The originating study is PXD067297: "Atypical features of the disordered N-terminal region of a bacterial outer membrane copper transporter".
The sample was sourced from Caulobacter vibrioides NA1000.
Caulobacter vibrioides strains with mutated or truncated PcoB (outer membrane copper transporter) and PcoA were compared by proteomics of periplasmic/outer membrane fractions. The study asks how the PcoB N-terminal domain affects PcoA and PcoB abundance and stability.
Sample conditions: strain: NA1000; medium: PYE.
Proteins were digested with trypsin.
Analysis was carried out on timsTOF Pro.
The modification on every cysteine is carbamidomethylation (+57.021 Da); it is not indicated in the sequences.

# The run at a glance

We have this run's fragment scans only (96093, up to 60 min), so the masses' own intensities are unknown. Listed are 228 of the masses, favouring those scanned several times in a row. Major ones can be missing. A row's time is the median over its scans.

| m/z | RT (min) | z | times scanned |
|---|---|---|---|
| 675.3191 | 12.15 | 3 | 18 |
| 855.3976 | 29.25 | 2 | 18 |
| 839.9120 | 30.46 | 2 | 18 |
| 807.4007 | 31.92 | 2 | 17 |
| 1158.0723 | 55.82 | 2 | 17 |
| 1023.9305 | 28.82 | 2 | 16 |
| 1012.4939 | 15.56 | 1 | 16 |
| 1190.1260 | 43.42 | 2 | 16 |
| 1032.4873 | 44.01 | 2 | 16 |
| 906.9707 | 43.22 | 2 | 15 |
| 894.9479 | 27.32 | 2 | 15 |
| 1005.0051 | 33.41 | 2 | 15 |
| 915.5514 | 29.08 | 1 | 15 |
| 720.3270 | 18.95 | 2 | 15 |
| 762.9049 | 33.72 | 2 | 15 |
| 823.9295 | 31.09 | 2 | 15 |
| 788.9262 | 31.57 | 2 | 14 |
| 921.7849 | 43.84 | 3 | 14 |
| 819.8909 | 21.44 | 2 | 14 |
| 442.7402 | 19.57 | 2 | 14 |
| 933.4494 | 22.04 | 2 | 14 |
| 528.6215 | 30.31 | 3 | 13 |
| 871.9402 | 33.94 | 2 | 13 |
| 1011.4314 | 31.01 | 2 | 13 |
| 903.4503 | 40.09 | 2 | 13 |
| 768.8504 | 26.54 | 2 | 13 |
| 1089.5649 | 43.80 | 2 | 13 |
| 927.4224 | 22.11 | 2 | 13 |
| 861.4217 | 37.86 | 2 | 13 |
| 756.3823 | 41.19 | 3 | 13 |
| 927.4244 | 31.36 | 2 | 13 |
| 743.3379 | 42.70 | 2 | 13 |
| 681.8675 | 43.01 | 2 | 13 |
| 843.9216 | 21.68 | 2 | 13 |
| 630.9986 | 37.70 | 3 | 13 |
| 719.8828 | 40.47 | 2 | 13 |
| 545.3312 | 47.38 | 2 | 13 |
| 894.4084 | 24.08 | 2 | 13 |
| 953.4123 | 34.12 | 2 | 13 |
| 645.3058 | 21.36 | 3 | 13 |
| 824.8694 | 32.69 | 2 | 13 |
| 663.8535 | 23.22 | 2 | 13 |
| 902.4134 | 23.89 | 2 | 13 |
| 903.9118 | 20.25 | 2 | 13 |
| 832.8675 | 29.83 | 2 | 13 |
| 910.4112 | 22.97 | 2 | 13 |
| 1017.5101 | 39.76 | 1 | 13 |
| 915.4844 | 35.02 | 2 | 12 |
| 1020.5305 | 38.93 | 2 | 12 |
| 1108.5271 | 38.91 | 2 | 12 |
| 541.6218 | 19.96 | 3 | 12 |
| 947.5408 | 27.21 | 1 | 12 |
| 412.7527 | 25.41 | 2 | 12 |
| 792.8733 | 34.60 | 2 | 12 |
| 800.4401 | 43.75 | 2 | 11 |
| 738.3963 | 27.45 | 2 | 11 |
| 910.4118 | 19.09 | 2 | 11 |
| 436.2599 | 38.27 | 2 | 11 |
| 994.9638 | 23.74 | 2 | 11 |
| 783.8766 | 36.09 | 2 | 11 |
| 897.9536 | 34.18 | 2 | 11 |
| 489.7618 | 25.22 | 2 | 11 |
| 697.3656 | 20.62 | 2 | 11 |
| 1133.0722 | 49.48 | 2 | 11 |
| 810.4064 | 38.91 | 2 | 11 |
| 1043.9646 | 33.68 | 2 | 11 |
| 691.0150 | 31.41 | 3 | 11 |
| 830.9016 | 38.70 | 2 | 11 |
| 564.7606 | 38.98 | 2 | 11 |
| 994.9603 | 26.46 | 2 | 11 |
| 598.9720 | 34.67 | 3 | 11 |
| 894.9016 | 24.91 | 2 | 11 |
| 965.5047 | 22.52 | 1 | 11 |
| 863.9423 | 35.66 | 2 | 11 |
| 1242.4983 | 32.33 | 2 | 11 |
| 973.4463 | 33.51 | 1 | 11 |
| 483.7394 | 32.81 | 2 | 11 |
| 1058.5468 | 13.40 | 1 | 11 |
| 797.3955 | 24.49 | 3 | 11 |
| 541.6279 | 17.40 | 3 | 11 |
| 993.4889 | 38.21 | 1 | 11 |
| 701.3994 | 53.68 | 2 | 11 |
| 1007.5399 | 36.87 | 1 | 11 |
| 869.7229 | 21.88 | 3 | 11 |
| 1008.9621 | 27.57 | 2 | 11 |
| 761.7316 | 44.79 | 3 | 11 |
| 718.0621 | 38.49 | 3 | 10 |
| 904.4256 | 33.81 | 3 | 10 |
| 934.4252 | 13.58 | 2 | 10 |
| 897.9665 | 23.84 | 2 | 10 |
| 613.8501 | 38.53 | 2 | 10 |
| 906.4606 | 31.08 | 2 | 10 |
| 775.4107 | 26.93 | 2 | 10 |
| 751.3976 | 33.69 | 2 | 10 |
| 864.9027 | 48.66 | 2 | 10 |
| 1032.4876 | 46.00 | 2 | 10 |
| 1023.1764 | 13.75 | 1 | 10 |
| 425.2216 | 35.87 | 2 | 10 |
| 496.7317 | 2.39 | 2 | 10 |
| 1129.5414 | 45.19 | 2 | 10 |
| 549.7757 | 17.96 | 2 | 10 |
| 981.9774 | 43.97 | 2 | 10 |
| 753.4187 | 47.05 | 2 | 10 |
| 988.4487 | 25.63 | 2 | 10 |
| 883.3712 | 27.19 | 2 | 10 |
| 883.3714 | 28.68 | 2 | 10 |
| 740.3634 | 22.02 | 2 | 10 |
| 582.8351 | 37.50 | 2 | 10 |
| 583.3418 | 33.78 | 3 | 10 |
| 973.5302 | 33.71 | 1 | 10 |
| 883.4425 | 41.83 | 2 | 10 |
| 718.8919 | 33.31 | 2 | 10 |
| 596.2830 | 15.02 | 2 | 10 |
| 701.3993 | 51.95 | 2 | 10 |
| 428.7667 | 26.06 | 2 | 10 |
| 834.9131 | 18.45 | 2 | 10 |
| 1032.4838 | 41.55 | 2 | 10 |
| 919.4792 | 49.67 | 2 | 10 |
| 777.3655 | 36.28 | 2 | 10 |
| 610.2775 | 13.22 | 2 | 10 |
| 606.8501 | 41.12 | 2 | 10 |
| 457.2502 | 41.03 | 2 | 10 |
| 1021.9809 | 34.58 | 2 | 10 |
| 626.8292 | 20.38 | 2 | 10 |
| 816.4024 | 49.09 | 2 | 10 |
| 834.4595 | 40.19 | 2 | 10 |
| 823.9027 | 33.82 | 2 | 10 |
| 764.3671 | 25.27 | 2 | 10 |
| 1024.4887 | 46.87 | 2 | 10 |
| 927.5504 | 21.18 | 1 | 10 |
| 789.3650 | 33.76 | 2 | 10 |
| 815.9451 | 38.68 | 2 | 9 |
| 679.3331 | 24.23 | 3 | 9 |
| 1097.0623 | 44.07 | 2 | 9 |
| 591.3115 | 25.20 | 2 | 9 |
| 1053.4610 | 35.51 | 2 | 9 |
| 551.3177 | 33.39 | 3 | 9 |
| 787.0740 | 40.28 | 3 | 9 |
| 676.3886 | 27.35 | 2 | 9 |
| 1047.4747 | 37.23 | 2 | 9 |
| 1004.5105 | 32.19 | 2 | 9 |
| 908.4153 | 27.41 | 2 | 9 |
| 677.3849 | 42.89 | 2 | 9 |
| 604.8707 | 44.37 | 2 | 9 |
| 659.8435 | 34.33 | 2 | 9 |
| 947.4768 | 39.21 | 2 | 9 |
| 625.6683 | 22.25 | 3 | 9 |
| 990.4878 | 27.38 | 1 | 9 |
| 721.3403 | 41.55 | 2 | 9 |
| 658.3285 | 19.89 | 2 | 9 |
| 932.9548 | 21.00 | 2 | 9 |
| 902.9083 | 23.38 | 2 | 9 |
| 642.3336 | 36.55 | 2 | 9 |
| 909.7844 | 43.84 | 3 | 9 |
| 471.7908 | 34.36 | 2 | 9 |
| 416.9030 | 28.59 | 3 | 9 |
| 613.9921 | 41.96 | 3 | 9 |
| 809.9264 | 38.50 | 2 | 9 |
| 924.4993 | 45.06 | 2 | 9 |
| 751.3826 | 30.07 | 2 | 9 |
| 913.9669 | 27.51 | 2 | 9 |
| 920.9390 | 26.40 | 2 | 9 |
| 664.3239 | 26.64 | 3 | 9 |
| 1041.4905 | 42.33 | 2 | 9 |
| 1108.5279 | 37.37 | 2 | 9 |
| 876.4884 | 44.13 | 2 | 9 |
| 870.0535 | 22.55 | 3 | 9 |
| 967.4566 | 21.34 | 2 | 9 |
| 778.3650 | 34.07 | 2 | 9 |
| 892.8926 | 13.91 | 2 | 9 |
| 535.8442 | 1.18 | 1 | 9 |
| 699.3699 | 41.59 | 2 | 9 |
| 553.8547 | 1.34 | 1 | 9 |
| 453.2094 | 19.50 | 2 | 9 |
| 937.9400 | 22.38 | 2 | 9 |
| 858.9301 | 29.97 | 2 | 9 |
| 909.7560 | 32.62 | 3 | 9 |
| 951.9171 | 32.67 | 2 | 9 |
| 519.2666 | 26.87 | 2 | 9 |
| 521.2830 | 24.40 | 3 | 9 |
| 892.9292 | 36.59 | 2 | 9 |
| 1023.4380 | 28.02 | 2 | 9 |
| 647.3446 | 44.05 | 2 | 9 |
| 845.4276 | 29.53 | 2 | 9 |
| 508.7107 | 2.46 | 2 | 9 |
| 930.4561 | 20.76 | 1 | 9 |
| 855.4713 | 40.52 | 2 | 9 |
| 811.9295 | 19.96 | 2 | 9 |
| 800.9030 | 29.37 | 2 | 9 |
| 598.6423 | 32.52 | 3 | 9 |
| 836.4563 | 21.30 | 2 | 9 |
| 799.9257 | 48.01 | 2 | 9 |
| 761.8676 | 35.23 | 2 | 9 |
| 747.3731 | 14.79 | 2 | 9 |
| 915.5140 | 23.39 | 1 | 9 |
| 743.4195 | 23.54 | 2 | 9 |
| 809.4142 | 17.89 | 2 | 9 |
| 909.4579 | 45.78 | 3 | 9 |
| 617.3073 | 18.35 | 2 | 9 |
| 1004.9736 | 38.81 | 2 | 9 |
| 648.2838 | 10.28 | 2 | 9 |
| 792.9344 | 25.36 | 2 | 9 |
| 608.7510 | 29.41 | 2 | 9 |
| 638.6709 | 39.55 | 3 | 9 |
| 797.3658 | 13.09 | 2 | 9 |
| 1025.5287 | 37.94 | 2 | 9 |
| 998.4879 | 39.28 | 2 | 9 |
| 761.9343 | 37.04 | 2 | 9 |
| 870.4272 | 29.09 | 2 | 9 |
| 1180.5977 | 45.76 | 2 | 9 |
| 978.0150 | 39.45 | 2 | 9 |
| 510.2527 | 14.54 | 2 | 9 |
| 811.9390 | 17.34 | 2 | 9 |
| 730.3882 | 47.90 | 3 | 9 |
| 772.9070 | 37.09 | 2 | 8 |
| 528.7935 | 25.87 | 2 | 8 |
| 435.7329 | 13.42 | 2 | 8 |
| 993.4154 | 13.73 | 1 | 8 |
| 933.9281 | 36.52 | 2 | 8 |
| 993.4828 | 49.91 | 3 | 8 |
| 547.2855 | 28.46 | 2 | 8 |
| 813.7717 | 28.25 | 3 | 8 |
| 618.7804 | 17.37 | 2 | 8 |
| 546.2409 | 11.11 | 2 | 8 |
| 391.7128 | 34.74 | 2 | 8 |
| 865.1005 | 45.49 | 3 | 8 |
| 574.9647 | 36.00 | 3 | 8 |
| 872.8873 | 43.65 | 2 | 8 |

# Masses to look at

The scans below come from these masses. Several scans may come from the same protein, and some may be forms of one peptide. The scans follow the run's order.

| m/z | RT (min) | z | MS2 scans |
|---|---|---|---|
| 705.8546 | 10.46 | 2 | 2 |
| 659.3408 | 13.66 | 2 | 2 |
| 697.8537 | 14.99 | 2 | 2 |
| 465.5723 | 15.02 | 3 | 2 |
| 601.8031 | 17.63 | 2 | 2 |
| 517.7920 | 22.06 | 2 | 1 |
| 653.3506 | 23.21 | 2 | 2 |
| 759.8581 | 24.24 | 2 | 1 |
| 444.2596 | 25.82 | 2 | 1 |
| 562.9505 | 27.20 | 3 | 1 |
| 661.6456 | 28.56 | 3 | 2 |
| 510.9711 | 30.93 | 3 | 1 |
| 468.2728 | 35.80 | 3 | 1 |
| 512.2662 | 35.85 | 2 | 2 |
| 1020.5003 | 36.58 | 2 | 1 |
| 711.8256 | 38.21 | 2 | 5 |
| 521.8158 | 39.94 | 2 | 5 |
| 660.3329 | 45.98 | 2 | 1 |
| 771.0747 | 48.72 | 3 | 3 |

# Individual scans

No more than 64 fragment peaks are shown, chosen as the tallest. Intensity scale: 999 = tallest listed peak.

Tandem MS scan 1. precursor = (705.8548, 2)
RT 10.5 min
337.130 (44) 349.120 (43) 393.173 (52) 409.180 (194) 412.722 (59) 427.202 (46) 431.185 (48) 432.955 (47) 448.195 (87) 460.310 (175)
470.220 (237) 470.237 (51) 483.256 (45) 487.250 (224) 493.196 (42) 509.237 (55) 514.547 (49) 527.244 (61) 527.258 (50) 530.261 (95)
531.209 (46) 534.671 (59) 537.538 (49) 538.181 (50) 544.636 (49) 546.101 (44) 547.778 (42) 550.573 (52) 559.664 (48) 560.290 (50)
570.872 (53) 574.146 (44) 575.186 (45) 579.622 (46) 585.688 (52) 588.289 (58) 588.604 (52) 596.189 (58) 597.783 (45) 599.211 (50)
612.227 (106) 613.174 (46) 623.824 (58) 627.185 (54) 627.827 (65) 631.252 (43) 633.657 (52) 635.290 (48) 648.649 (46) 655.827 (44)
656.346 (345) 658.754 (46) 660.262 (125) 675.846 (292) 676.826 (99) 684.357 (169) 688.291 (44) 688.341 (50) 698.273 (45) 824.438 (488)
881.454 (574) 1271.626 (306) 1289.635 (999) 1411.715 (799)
Plausible peptides: none found

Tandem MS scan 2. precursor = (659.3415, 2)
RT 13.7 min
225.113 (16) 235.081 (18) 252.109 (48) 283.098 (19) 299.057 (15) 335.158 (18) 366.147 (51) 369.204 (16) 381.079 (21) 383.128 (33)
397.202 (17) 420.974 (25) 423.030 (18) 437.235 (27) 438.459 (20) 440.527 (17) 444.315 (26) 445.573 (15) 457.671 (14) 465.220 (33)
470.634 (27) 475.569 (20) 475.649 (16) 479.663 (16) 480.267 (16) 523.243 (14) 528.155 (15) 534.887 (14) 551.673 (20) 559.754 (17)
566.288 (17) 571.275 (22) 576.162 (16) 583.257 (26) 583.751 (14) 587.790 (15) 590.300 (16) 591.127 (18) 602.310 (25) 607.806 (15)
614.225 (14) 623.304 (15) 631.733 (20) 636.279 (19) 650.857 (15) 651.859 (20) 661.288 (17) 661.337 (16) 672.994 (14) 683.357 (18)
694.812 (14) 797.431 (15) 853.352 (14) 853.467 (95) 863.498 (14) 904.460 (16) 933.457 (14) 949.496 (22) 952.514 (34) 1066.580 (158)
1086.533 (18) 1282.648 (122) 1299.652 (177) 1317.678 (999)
Plausible peptides: {"NHNVGLLNSHGR": 0.99}
Explained peaks:
235.08: b2-NH3
252.11: b2
366.15: b3
369.20: y3
465.22: b4
602.31: y11^2
683.36: y6
853.47: y8
949.50: b9
952.51: y9
1066.58: y10
1086.53: b10
1317.68: parent

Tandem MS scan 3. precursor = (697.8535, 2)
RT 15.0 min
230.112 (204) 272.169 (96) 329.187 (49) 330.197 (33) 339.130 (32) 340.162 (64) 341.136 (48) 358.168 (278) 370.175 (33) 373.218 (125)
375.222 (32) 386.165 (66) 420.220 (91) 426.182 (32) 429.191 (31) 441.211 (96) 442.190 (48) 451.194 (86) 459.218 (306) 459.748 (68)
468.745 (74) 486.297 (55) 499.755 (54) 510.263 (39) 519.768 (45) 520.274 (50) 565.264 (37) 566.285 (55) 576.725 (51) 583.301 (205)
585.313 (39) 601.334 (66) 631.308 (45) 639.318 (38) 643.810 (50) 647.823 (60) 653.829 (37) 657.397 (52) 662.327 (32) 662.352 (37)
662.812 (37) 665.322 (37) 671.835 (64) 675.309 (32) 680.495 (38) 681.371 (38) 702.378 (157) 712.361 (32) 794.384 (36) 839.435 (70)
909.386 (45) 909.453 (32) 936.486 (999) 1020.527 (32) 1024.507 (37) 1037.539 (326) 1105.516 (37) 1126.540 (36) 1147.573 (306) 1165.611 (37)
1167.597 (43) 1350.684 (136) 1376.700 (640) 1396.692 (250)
Plausible peptides: {"TQQTPHTDLTPR": 0.99}
Explained peaks:
230.11: b2
272.17: y2
340.16: b3-H2O
358.17: b3
373.22: y3
420.22: y7^2
441.21: b4-H2O
442.19: b4-NH3
451.19: int(PHTD)
459.22: b4
459.75: y8-H2O^2
468.75: y8^2
486.30: y4
510.26: y9-H2O^2
583.30: y10^2
601.33: y5
665.32: int(PHTDLT)
675.31: b6-H2O
702.38: y6
794.38: b7
839.44: y7
936.49: y8
1020.53: y9-NH3
1037.54: y9
1105.52: b10-H2O
1147.57: y10-H2O
1165.61: y10

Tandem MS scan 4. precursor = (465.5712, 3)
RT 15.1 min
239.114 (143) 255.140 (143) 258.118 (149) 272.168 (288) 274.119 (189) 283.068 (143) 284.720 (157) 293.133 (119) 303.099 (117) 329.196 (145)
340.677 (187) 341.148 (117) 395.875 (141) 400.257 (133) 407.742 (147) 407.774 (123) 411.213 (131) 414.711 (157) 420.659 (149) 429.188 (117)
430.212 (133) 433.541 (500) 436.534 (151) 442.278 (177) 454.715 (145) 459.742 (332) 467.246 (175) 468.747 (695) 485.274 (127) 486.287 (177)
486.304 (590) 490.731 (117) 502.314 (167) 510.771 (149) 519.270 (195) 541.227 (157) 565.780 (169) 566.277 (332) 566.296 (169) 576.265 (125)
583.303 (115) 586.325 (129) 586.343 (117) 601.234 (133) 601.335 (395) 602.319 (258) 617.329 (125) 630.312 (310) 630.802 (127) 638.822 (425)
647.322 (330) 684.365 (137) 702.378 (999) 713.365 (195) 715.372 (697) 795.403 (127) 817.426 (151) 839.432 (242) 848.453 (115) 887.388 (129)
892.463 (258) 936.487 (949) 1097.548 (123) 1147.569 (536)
The same neutral mass as scan 3, in a different charge state and at about the same time. Shared peaks include that scan's y2, y4, y5, y6, y7, y8, y8^2 and y10^2.
Plausible peptides: {"TQQTPHTDLTPR": 0.99}
Explained peaks:
239.11: int(HT)
255.14: y2-NH3
272.17: y2
341.15: b3-NH3
411.21: y7-H2O^2
459.74: y8-H2O^2
468.75: y8^2
486.30: y4
519.27: y9^2
583.30: y10^2
601.34: y5
638.82: y11-NH3^2
647.32: y11^2
684.37: y6-H2O
702.38: y6
839.43: y7
936.49: y8
1147.57: y10-H2O

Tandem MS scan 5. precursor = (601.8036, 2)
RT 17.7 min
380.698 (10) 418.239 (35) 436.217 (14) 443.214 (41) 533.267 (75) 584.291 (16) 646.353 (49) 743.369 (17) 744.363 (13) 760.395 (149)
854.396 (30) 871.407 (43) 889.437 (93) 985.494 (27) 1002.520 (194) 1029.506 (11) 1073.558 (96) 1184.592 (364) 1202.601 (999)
Plausible peptides: {"EALENLDKDR": 0.99}
Explained peaks:
380.70: y6^2
418.24: y3
436.22: y7-H2O^2
443.21: b4
533.27: y4
646.35: y5
743.37: y6-NH3
760.40: y6
889.44: y7
985.49: y8-NH3
1002.52: y8
1073.56: y9
1202.60: parent

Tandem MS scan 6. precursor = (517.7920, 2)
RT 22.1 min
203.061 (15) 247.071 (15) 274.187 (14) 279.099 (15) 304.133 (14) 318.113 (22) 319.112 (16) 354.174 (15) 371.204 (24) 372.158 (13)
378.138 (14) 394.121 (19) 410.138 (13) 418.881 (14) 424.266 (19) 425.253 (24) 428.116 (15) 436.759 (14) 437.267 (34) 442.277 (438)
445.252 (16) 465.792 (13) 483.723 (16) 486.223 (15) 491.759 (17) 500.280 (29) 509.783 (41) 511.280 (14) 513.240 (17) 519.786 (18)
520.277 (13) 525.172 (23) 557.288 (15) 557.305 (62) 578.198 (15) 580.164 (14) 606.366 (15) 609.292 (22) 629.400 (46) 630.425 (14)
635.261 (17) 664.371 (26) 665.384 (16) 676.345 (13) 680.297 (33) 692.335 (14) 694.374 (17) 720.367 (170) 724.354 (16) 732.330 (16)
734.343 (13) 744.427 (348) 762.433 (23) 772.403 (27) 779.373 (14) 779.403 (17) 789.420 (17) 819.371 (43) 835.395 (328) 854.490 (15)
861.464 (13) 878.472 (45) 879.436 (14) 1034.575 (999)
Plausible peptides: {"RVDSAFLAR": 0.90}
Explained peaks:
354.17: b3-NH3
371.20: b3
664.37: y6
676.35: b6
772.40: b7-NH3
779.40: y7
789.42: b7
878.47: y8
1034.58: parent

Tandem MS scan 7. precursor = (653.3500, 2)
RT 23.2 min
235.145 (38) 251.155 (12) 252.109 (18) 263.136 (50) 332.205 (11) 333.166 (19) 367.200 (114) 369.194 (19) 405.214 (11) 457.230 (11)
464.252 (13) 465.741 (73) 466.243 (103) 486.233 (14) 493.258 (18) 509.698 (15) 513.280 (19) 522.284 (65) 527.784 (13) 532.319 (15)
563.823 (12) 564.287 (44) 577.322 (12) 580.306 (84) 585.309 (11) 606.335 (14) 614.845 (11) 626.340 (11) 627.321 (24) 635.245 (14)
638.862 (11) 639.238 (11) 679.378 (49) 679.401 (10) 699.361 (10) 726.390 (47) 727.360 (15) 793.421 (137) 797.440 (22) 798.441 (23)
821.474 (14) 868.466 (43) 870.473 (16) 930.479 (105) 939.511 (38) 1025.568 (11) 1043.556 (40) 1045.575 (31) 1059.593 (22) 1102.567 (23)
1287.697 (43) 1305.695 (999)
Plausible peptides: {"YVIHNVAAAYGK": 0.99}
Explained peaks:
235.15: a2
263.14: b2
367.20: y3
457.23: y9-NH3^2
465.74: y9^2
513.28: b4
522.28: y10^2
580.31: y6
627.32: b5
679.38: y7
726.39: b6
793.42: y8
797.44: b7
868.47: b8
930.48: y9
939.51: b9
1043.56: y10
1102.57: b10
1305.70: parent

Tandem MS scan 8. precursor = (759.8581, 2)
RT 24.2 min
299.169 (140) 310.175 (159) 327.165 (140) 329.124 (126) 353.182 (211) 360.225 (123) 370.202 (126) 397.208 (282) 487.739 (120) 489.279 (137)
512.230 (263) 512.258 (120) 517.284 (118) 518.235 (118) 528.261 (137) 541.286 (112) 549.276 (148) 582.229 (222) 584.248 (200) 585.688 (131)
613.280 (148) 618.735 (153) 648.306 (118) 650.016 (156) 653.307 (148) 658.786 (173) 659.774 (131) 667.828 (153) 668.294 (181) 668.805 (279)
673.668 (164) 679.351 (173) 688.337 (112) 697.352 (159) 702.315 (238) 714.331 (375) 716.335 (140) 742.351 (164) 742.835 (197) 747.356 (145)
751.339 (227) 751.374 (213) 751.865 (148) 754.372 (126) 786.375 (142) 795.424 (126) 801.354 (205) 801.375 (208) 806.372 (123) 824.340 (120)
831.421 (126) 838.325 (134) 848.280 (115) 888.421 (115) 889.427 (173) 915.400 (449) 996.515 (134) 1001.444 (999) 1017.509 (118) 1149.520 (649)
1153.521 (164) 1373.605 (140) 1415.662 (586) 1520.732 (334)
Plausible peptides: {"AINAFSNSTTN(deam)SYK": 0.98}
Explained peaks:
299.17: b3
310.18: y2
353.18: b4-NH3
370.20: b4
397.21: y3
489.28: a5
512.23: y4
517.28: b5
613.28: y5
658.79: y12-H2O^2
714.33: y6
751.34: parent-NH3^2
801.35: y7
888.42: b9-H2O
915.40: y8
1149.52: y10

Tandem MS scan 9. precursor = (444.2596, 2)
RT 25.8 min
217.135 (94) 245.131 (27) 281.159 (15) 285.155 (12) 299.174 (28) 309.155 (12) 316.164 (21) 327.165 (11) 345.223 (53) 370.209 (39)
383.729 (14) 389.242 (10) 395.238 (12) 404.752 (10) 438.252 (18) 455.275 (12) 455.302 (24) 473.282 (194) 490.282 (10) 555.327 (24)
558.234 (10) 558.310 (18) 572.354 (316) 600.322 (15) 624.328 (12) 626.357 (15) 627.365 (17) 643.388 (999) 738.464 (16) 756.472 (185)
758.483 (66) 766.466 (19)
Plausible peptides: {"MLAVQAVR": 0.99}
Explained peaks:
217.14: a2
245.13: b2
299.17: int(AVQ)
316.16: b3
345.22: y3
370.21: int(AVQA)
455.28: y4-H2O
473.28: y4
555.33: y5-NH3
572.35: y5
626.36: y6-NH3
643.39: y6
756.47: y7

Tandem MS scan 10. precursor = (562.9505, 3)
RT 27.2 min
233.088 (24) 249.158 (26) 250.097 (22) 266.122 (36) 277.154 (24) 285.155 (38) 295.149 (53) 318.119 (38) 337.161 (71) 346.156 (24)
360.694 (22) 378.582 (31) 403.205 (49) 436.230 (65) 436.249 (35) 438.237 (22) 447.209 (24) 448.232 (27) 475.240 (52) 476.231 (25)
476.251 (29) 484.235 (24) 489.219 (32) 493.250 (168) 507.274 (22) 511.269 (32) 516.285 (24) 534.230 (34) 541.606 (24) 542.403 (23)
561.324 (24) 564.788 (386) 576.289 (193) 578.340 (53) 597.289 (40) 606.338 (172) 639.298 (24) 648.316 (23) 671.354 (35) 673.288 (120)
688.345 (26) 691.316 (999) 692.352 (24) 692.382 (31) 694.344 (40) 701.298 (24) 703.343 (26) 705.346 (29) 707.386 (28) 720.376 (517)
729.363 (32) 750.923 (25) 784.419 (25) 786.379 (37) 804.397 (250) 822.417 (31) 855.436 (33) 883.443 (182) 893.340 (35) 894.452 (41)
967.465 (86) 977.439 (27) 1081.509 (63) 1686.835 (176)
Plausible peptides: {"HQAVGLNYIDTYHR": 0.99}
Explained peaks:
249.16: int(YI-CO)
266.12: b2
277.15: int(YI)
285.16: int(GLN)
295.15: y2-NH3
337.16: b3
346.16: y5^2
360.69: b7^2
436.23: b4
475.24: y3
476.23: b5-NH3
484.24: y7^2
493.25: b5
576.29: y4
578.34: a6
606.34: b6
688.35: b12^2
691.32: y5
692.38: a7
703.34: b7-NH3
720.38: b7
786.38: y6-H2O
804.40: y6
883.44: b8
967.47: y7
1081.51: y8
1686.84: parent

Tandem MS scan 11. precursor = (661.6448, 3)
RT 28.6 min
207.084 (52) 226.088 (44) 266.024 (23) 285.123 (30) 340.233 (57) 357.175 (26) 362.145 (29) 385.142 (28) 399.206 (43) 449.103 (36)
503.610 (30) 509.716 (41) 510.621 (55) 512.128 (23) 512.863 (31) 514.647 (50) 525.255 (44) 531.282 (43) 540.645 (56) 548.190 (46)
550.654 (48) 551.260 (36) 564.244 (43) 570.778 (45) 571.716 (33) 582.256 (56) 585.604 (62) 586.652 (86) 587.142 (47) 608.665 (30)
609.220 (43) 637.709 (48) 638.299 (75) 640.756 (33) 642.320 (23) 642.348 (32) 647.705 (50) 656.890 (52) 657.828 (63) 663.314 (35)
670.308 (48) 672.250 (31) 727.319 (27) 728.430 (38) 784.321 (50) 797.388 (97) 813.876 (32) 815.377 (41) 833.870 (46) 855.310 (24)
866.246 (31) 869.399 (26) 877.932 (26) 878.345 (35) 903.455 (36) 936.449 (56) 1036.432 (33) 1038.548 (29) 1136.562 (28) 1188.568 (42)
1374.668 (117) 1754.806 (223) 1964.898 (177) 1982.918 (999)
Plausible peptides: {"DLGADHVIDYSHEDVAAR": 0.99}
Explained peaks:
357.18: b4
399.21: y7^2
531.28: y5
585.60: y16^3
638.30: y11^2
642.32: y6-H2O
797.39: y7
813.88: y14^2
833.87: b15^2
869.40: b16^2
936.45: b9
1374.67: y12
1754.81: y16
1982.92: parent

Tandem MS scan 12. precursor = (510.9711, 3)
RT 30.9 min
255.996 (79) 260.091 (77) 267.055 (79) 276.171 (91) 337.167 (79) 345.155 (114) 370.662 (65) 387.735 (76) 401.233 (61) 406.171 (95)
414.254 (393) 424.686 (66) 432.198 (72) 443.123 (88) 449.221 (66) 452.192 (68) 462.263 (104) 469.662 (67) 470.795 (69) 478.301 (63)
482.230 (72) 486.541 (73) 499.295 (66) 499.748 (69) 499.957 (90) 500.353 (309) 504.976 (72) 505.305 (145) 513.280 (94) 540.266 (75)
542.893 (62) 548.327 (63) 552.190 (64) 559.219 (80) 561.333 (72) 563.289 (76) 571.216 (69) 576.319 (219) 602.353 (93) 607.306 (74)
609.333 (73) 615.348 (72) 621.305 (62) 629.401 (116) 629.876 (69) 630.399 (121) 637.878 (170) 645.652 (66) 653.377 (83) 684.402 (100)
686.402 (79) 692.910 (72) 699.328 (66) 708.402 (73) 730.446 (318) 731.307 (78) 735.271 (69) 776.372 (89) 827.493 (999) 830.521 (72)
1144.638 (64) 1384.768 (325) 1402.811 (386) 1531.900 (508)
Plausible peptides: {"KQATFKPTELLVR": 0.99}
Explained peaks:
276.17: int(FK)
401.23: b7^2
414.25: y7^2
478.30: y8^2
500.35: y4
504.98: parent-H2O^3
505.31: parent-NH3^3
576.32: b5
602.35: y10^2
629.40: y5
637.88: y11^2
686.40: b6-H2O
692.91: y12-H2O^2
730.45: y6
827.49: y7
1144.64: b10
1384.77: y12-H2O
1402.81: y12

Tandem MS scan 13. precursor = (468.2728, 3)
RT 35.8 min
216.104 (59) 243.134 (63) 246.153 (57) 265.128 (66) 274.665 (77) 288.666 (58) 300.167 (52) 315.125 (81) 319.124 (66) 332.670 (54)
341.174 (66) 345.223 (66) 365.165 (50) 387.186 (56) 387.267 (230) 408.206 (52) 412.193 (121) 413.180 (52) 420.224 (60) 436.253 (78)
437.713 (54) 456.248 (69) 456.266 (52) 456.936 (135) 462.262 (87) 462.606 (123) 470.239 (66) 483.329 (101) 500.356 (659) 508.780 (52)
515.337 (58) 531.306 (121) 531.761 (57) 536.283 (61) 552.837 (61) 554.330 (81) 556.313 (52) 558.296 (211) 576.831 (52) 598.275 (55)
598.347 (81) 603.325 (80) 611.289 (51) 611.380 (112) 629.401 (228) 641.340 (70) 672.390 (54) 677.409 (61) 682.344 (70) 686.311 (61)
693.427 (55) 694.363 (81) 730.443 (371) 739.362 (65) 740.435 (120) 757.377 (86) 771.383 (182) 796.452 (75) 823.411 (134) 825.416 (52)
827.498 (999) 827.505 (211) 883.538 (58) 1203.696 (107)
Against scan 12, the neutral mass is about 128.09 Da lighter. Recurring here: scan 12's y4, y5, y6 and y7.
Plausible peptides: {"QATFKPTELLVR": 0.99}
Explained peaks:
288.67: b5^2
387.27: y3
456.25: int(KPTE)
462.26: parent-H2O^3
462.61: parent-NH3^3
483.33: y4-NH3
500.36: y4
508.78: b9^2
556.31: b10-H2O^2
558.30: b5-H2O
611.38: y5-H2O
629.40: y5
730.44: y6
757.38: b7-NH3
827.50: y7
1203.70: y10
Likely also present: IEYWGLR, 2+, precursor 468.75. Ions: b2 243.13, y3 345.22, y4 531.31, y5 694.36, y6 823.41

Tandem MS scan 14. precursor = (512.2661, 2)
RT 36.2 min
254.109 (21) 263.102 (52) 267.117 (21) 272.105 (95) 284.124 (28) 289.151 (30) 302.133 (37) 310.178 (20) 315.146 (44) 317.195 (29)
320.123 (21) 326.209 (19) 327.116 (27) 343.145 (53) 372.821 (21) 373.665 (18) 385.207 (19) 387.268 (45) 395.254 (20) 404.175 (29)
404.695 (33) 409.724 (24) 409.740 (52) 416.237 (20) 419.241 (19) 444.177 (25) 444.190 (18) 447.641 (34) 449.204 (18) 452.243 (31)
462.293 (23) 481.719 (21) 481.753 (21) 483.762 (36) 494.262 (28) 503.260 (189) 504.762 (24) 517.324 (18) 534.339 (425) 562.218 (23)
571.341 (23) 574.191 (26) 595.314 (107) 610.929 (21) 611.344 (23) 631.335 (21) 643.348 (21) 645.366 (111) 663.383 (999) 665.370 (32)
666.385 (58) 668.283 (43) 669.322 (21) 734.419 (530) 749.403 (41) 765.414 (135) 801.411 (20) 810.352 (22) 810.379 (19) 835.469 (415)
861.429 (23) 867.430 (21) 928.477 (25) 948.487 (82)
Plausible peptides: {"GMTAEFLVR": 0.99}
Explained peaks:
272.11: b3-H2O
284.12: int(TAE-H2O)
302.13: int(TAE)
343.15: b4-H2O
387.27: y3
409.72: y7-NH3^2
449.20: int(TAEF)
483.76: y8^2
503.26: parent-H2O^2
534.34: y4
645.37: y5-H2O
663.38: y5
734.42: y6
835.47: y7

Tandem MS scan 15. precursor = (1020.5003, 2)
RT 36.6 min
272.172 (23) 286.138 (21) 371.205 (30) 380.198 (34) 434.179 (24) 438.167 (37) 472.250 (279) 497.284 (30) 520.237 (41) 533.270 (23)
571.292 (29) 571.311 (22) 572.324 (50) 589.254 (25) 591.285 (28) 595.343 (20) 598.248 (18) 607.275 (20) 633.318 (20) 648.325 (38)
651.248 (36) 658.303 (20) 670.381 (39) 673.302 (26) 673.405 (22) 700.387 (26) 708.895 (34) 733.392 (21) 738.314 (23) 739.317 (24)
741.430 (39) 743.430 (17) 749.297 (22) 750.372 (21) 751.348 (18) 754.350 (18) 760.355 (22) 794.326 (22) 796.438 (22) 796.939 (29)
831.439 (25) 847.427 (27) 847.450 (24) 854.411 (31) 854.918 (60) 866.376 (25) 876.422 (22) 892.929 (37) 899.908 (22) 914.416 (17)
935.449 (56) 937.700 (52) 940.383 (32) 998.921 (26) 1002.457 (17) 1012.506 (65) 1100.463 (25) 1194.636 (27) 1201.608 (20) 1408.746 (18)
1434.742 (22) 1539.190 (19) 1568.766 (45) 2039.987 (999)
Plausible peptides: {"VAYNGTMGAYAEAAVVPAER": 0.90}
Explained peaks:
472.25: y4
571.31: y5
589.25: b6-NH3
670.38: y6
741.43: y7
935.45: y18^2
1568.77: b16
2039.99: parent

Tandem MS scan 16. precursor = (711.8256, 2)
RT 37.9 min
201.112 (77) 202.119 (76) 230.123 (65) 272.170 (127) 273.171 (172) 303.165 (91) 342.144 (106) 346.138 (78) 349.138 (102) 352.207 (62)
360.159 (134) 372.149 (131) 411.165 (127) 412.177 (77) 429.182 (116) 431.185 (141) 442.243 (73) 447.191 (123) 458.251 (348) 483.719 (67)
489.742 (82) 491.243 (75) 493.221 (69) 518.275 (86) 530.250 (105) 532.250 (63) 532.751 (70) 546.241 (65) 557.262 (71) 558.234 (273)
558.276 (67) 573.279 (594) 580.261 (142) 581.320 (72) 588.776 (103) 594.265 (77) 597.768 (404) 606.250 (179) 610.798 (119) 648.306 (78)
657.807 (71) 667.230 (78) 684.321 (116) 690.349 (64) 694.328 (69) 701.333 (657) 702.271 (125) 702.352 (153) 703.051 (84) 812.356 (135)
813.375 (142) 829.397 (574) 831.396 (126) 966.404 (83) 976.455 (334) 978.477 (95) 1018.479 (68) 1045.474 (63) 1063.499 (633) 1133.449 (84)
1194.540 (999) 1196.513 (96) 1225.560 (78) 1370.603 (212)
Plausible peptides: {"EVMSFQQDWPR": 0.99}
Explained peaks:
272.17: y2
342.14: b3-H2O
360.16: b3
372.15: int(QQD)
429.18: b4-H2O
447.19: b4
458.25: y3
532.25: y8^2
532.75: y8^2+i
558.23: int(QQDW)
573.28: y4
588.78: y9-H2O^2
594.27: b5
597.77: y9^2
684.32: y5-NH3
701.33: y5
812.36: y6-NH3
829.40: y6
976.46: y7
1045.47: y8-H2O
1063.50: y8
1194.54: y9

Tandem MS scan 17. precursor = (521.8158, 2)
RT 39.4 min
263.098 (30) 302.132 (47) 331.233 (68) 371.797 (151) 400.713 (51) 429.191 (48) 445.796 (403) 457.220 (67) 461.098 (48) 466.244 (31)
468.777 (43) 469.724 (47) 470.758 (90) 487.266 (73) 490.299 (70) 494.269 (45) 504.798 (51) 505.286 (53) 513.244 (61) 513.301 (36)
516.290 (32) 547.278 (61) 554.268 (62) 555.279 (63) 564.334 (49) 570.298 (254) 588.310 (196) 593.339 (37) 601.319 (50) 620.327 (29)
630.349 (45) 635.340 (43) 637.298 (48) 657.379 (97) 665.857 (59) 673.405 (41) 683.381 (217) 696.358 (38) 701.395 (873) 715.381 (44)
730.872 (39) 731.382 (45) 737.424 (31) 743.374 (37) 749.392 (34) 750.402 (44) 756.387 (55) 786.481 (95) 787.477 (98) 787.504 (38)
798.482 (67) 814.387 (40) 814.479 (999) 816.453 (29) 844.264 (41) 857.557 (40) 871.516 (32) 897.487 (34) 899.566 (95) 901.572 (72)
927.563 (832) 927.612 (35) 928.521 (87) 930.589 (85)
Plausible peptides: {"RTTGATLLLP": 0.99}
Explained peaks:
487.27: b5
513.30: parent-NH3^2
570.30: b6-H2O
588.31: b6
673.41: a7
683.38: b7-H2O
701.40: b7
786.48: a8
814.48: b8
899.57: a9
927.56: b9

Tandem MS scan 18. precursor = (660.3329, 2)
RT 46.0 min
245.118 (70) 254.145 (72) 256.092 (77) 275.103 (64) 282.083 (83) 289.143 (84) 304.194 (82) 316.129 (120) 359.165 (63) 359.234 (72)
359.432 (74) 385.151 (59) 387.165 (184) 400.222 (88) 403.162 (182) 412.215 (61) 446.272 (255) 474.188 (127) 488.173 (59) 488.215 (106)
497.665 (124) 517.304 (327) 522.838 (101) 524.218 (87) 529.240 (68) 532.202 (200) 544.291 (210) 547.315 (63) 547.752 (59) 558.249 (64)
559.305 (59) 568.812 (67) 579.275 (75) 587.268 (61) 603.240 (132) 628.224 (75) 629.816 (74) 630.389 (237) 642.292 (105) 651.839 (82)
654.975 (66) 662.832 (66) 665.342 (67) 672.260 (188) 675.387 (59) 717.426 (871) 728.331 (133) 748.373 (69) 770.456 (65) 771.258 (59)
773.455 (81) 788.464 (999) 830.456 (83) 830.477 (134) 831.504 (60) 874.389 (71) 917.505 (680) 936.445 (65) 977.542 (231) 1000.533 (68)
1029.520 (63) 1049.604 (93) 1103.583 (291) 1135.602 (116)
Plausible peptides: {"DTWEASLASLAR": 0.99}
Explained peaks:
316.13: int(WE)
359.23: y3
385.15: b3-H2O
387.17: int(WEA)
403.16: b3
446.27: y4
488.22: int(TWEA)
517.30: y5
532.20: b4
603.24: b5
630.39: y6
672.26: b6-H2O
717.43: y7
770.46: y8-H2O
788.46: y8
874.39: b8
917.51: y9
1103.58: y10
Likely also present: ALSAFGVDAIISR, 2+, precursor 660.37. Ions: y7 773.46, y8 830.48, y9 977.54, y11 1135.60

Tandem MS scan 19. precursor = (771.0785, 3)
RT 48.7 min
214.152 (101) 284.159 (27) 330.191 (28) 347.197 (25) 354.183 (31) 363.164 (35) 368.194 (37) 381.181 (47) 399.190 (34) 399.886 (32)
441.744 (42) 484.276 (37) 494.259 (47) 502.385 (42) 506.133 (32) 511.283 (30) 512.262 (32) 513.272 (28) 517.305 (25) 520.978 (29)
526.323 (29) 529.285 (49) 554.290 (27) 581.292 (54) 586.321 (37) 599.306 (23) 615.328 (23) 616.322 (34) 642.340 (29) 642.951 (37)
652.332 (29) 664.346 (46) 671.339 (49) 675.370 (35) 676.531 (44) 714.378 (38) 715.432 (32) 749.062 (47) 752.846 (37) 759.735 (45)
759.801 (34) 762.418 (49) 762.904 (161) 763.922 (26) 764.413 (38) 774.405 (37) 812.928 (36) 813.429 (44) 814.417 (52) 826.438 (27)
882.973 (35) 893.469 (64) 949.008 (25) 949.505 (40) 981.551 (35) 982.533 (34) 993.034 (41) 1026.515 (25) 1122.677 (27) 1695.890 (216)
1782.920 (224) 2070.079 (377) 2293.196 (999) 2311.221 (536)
Plausible peptides: {"QLSSLSATPVGASMVHDLVAATR": 0.90}
Explained peaks:
214.15: a2
399.19: b4-NH3
441.74: y8^2
511.28: b5-H2O
517.31: y5
599.31: b6-NH3
664.35: y13^2
812.93: y16^2
813.43: y16^2+i
981.55: y9
1695.89: y17
1782.92: y18
2070.08: y21
2311.22: parent

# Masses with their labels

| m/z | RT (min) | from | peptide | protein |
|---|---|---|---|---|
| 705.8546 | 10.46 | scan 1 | unlabelled | - |
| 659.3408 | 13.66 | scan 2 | NHNVGLLNSHGR | uxaC |
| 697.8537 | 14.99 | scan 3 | TQQTPHTDLTPR | Uncharacterized protein (A0A0H3IZC6) |
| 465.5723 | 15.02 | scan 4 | TQQTPHTDLTPR | Uncharacterized protein (A0A0H3IZC6) |
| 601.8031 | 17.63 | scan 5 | EALENLDKDR | glnA |
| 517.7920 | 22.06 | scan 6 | RVDSAFLAR | uxaC |
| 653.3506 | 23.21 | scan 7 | YVIHNVAAAYGK | glnA |
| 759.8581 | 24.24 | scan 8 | AINAFSNSTTN(deam)SYK | glnA |
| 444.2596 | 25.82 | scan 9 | MLAVQAVR | qor |
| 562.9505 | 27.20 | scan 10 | HQAVGLNYIDTYHR | qor |
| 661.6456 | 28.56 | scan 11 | DLGADHVIDYSHEDVAAR | qor |
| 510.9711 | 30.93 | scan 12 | KQATFKPTELLVR | Uncharacterized protein (A0A0H3IZC6) |
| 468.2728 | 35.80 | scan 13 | QATFKPTELLVR | Uncharacterized protein (A0A0H3IZC6) |
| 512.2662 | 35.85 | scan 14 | GMTAEFLVR | qor |
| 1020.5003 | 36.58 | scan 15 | VAYNGTMGAYAEAAVVPAER | qor (or a close relative) |
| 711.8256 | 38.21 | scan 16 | EVMSFQQDWPR | Uncharacterized protein (A0A0H3IZC6) |
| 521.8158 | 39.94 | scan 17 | RTTGATLLLP | qor |
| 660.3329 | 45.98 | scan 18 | DTWEASLASLAR | qor |
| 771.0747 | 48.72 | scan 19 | QLSSLSATPVGASMVHDLVAATR | Uncharacterized protein (A0A0H3IZC6) |

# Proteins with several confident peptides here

- Scans 2 and 6: 2 peptides of Uronate isomerase (uxaC, B8H5V4). These scans cover residues 313-324 and 432-440 of its 487 residues.
- Scans 3, 4, 12, 13, 16 and 19: 5 peptides of Uncharacterized protein (CCNA_03941, A0A0H3IZC6). These scans cover residues 2-13, 27-37 and 55-90 of its 120 residues.
- Scans 5, 7 and 8: 3 peptides of Glutamine synthetase (glnA, A0A0H3C9D7). These scans cover residues 241-252, 308-321 and 417-426 of its 469 residues.
- Scans 9, 10, 11, 14, 15, 17 and 18: 7 peptides of Quinone oxidoreductase (qor, A0A0H3CEK4). These scans cover residues 1-8, 34-47, 83-102, 122-130, 180-197, 217-228 and 312-321 of its 321 residues. 1 of the peptides could also come from a close relative.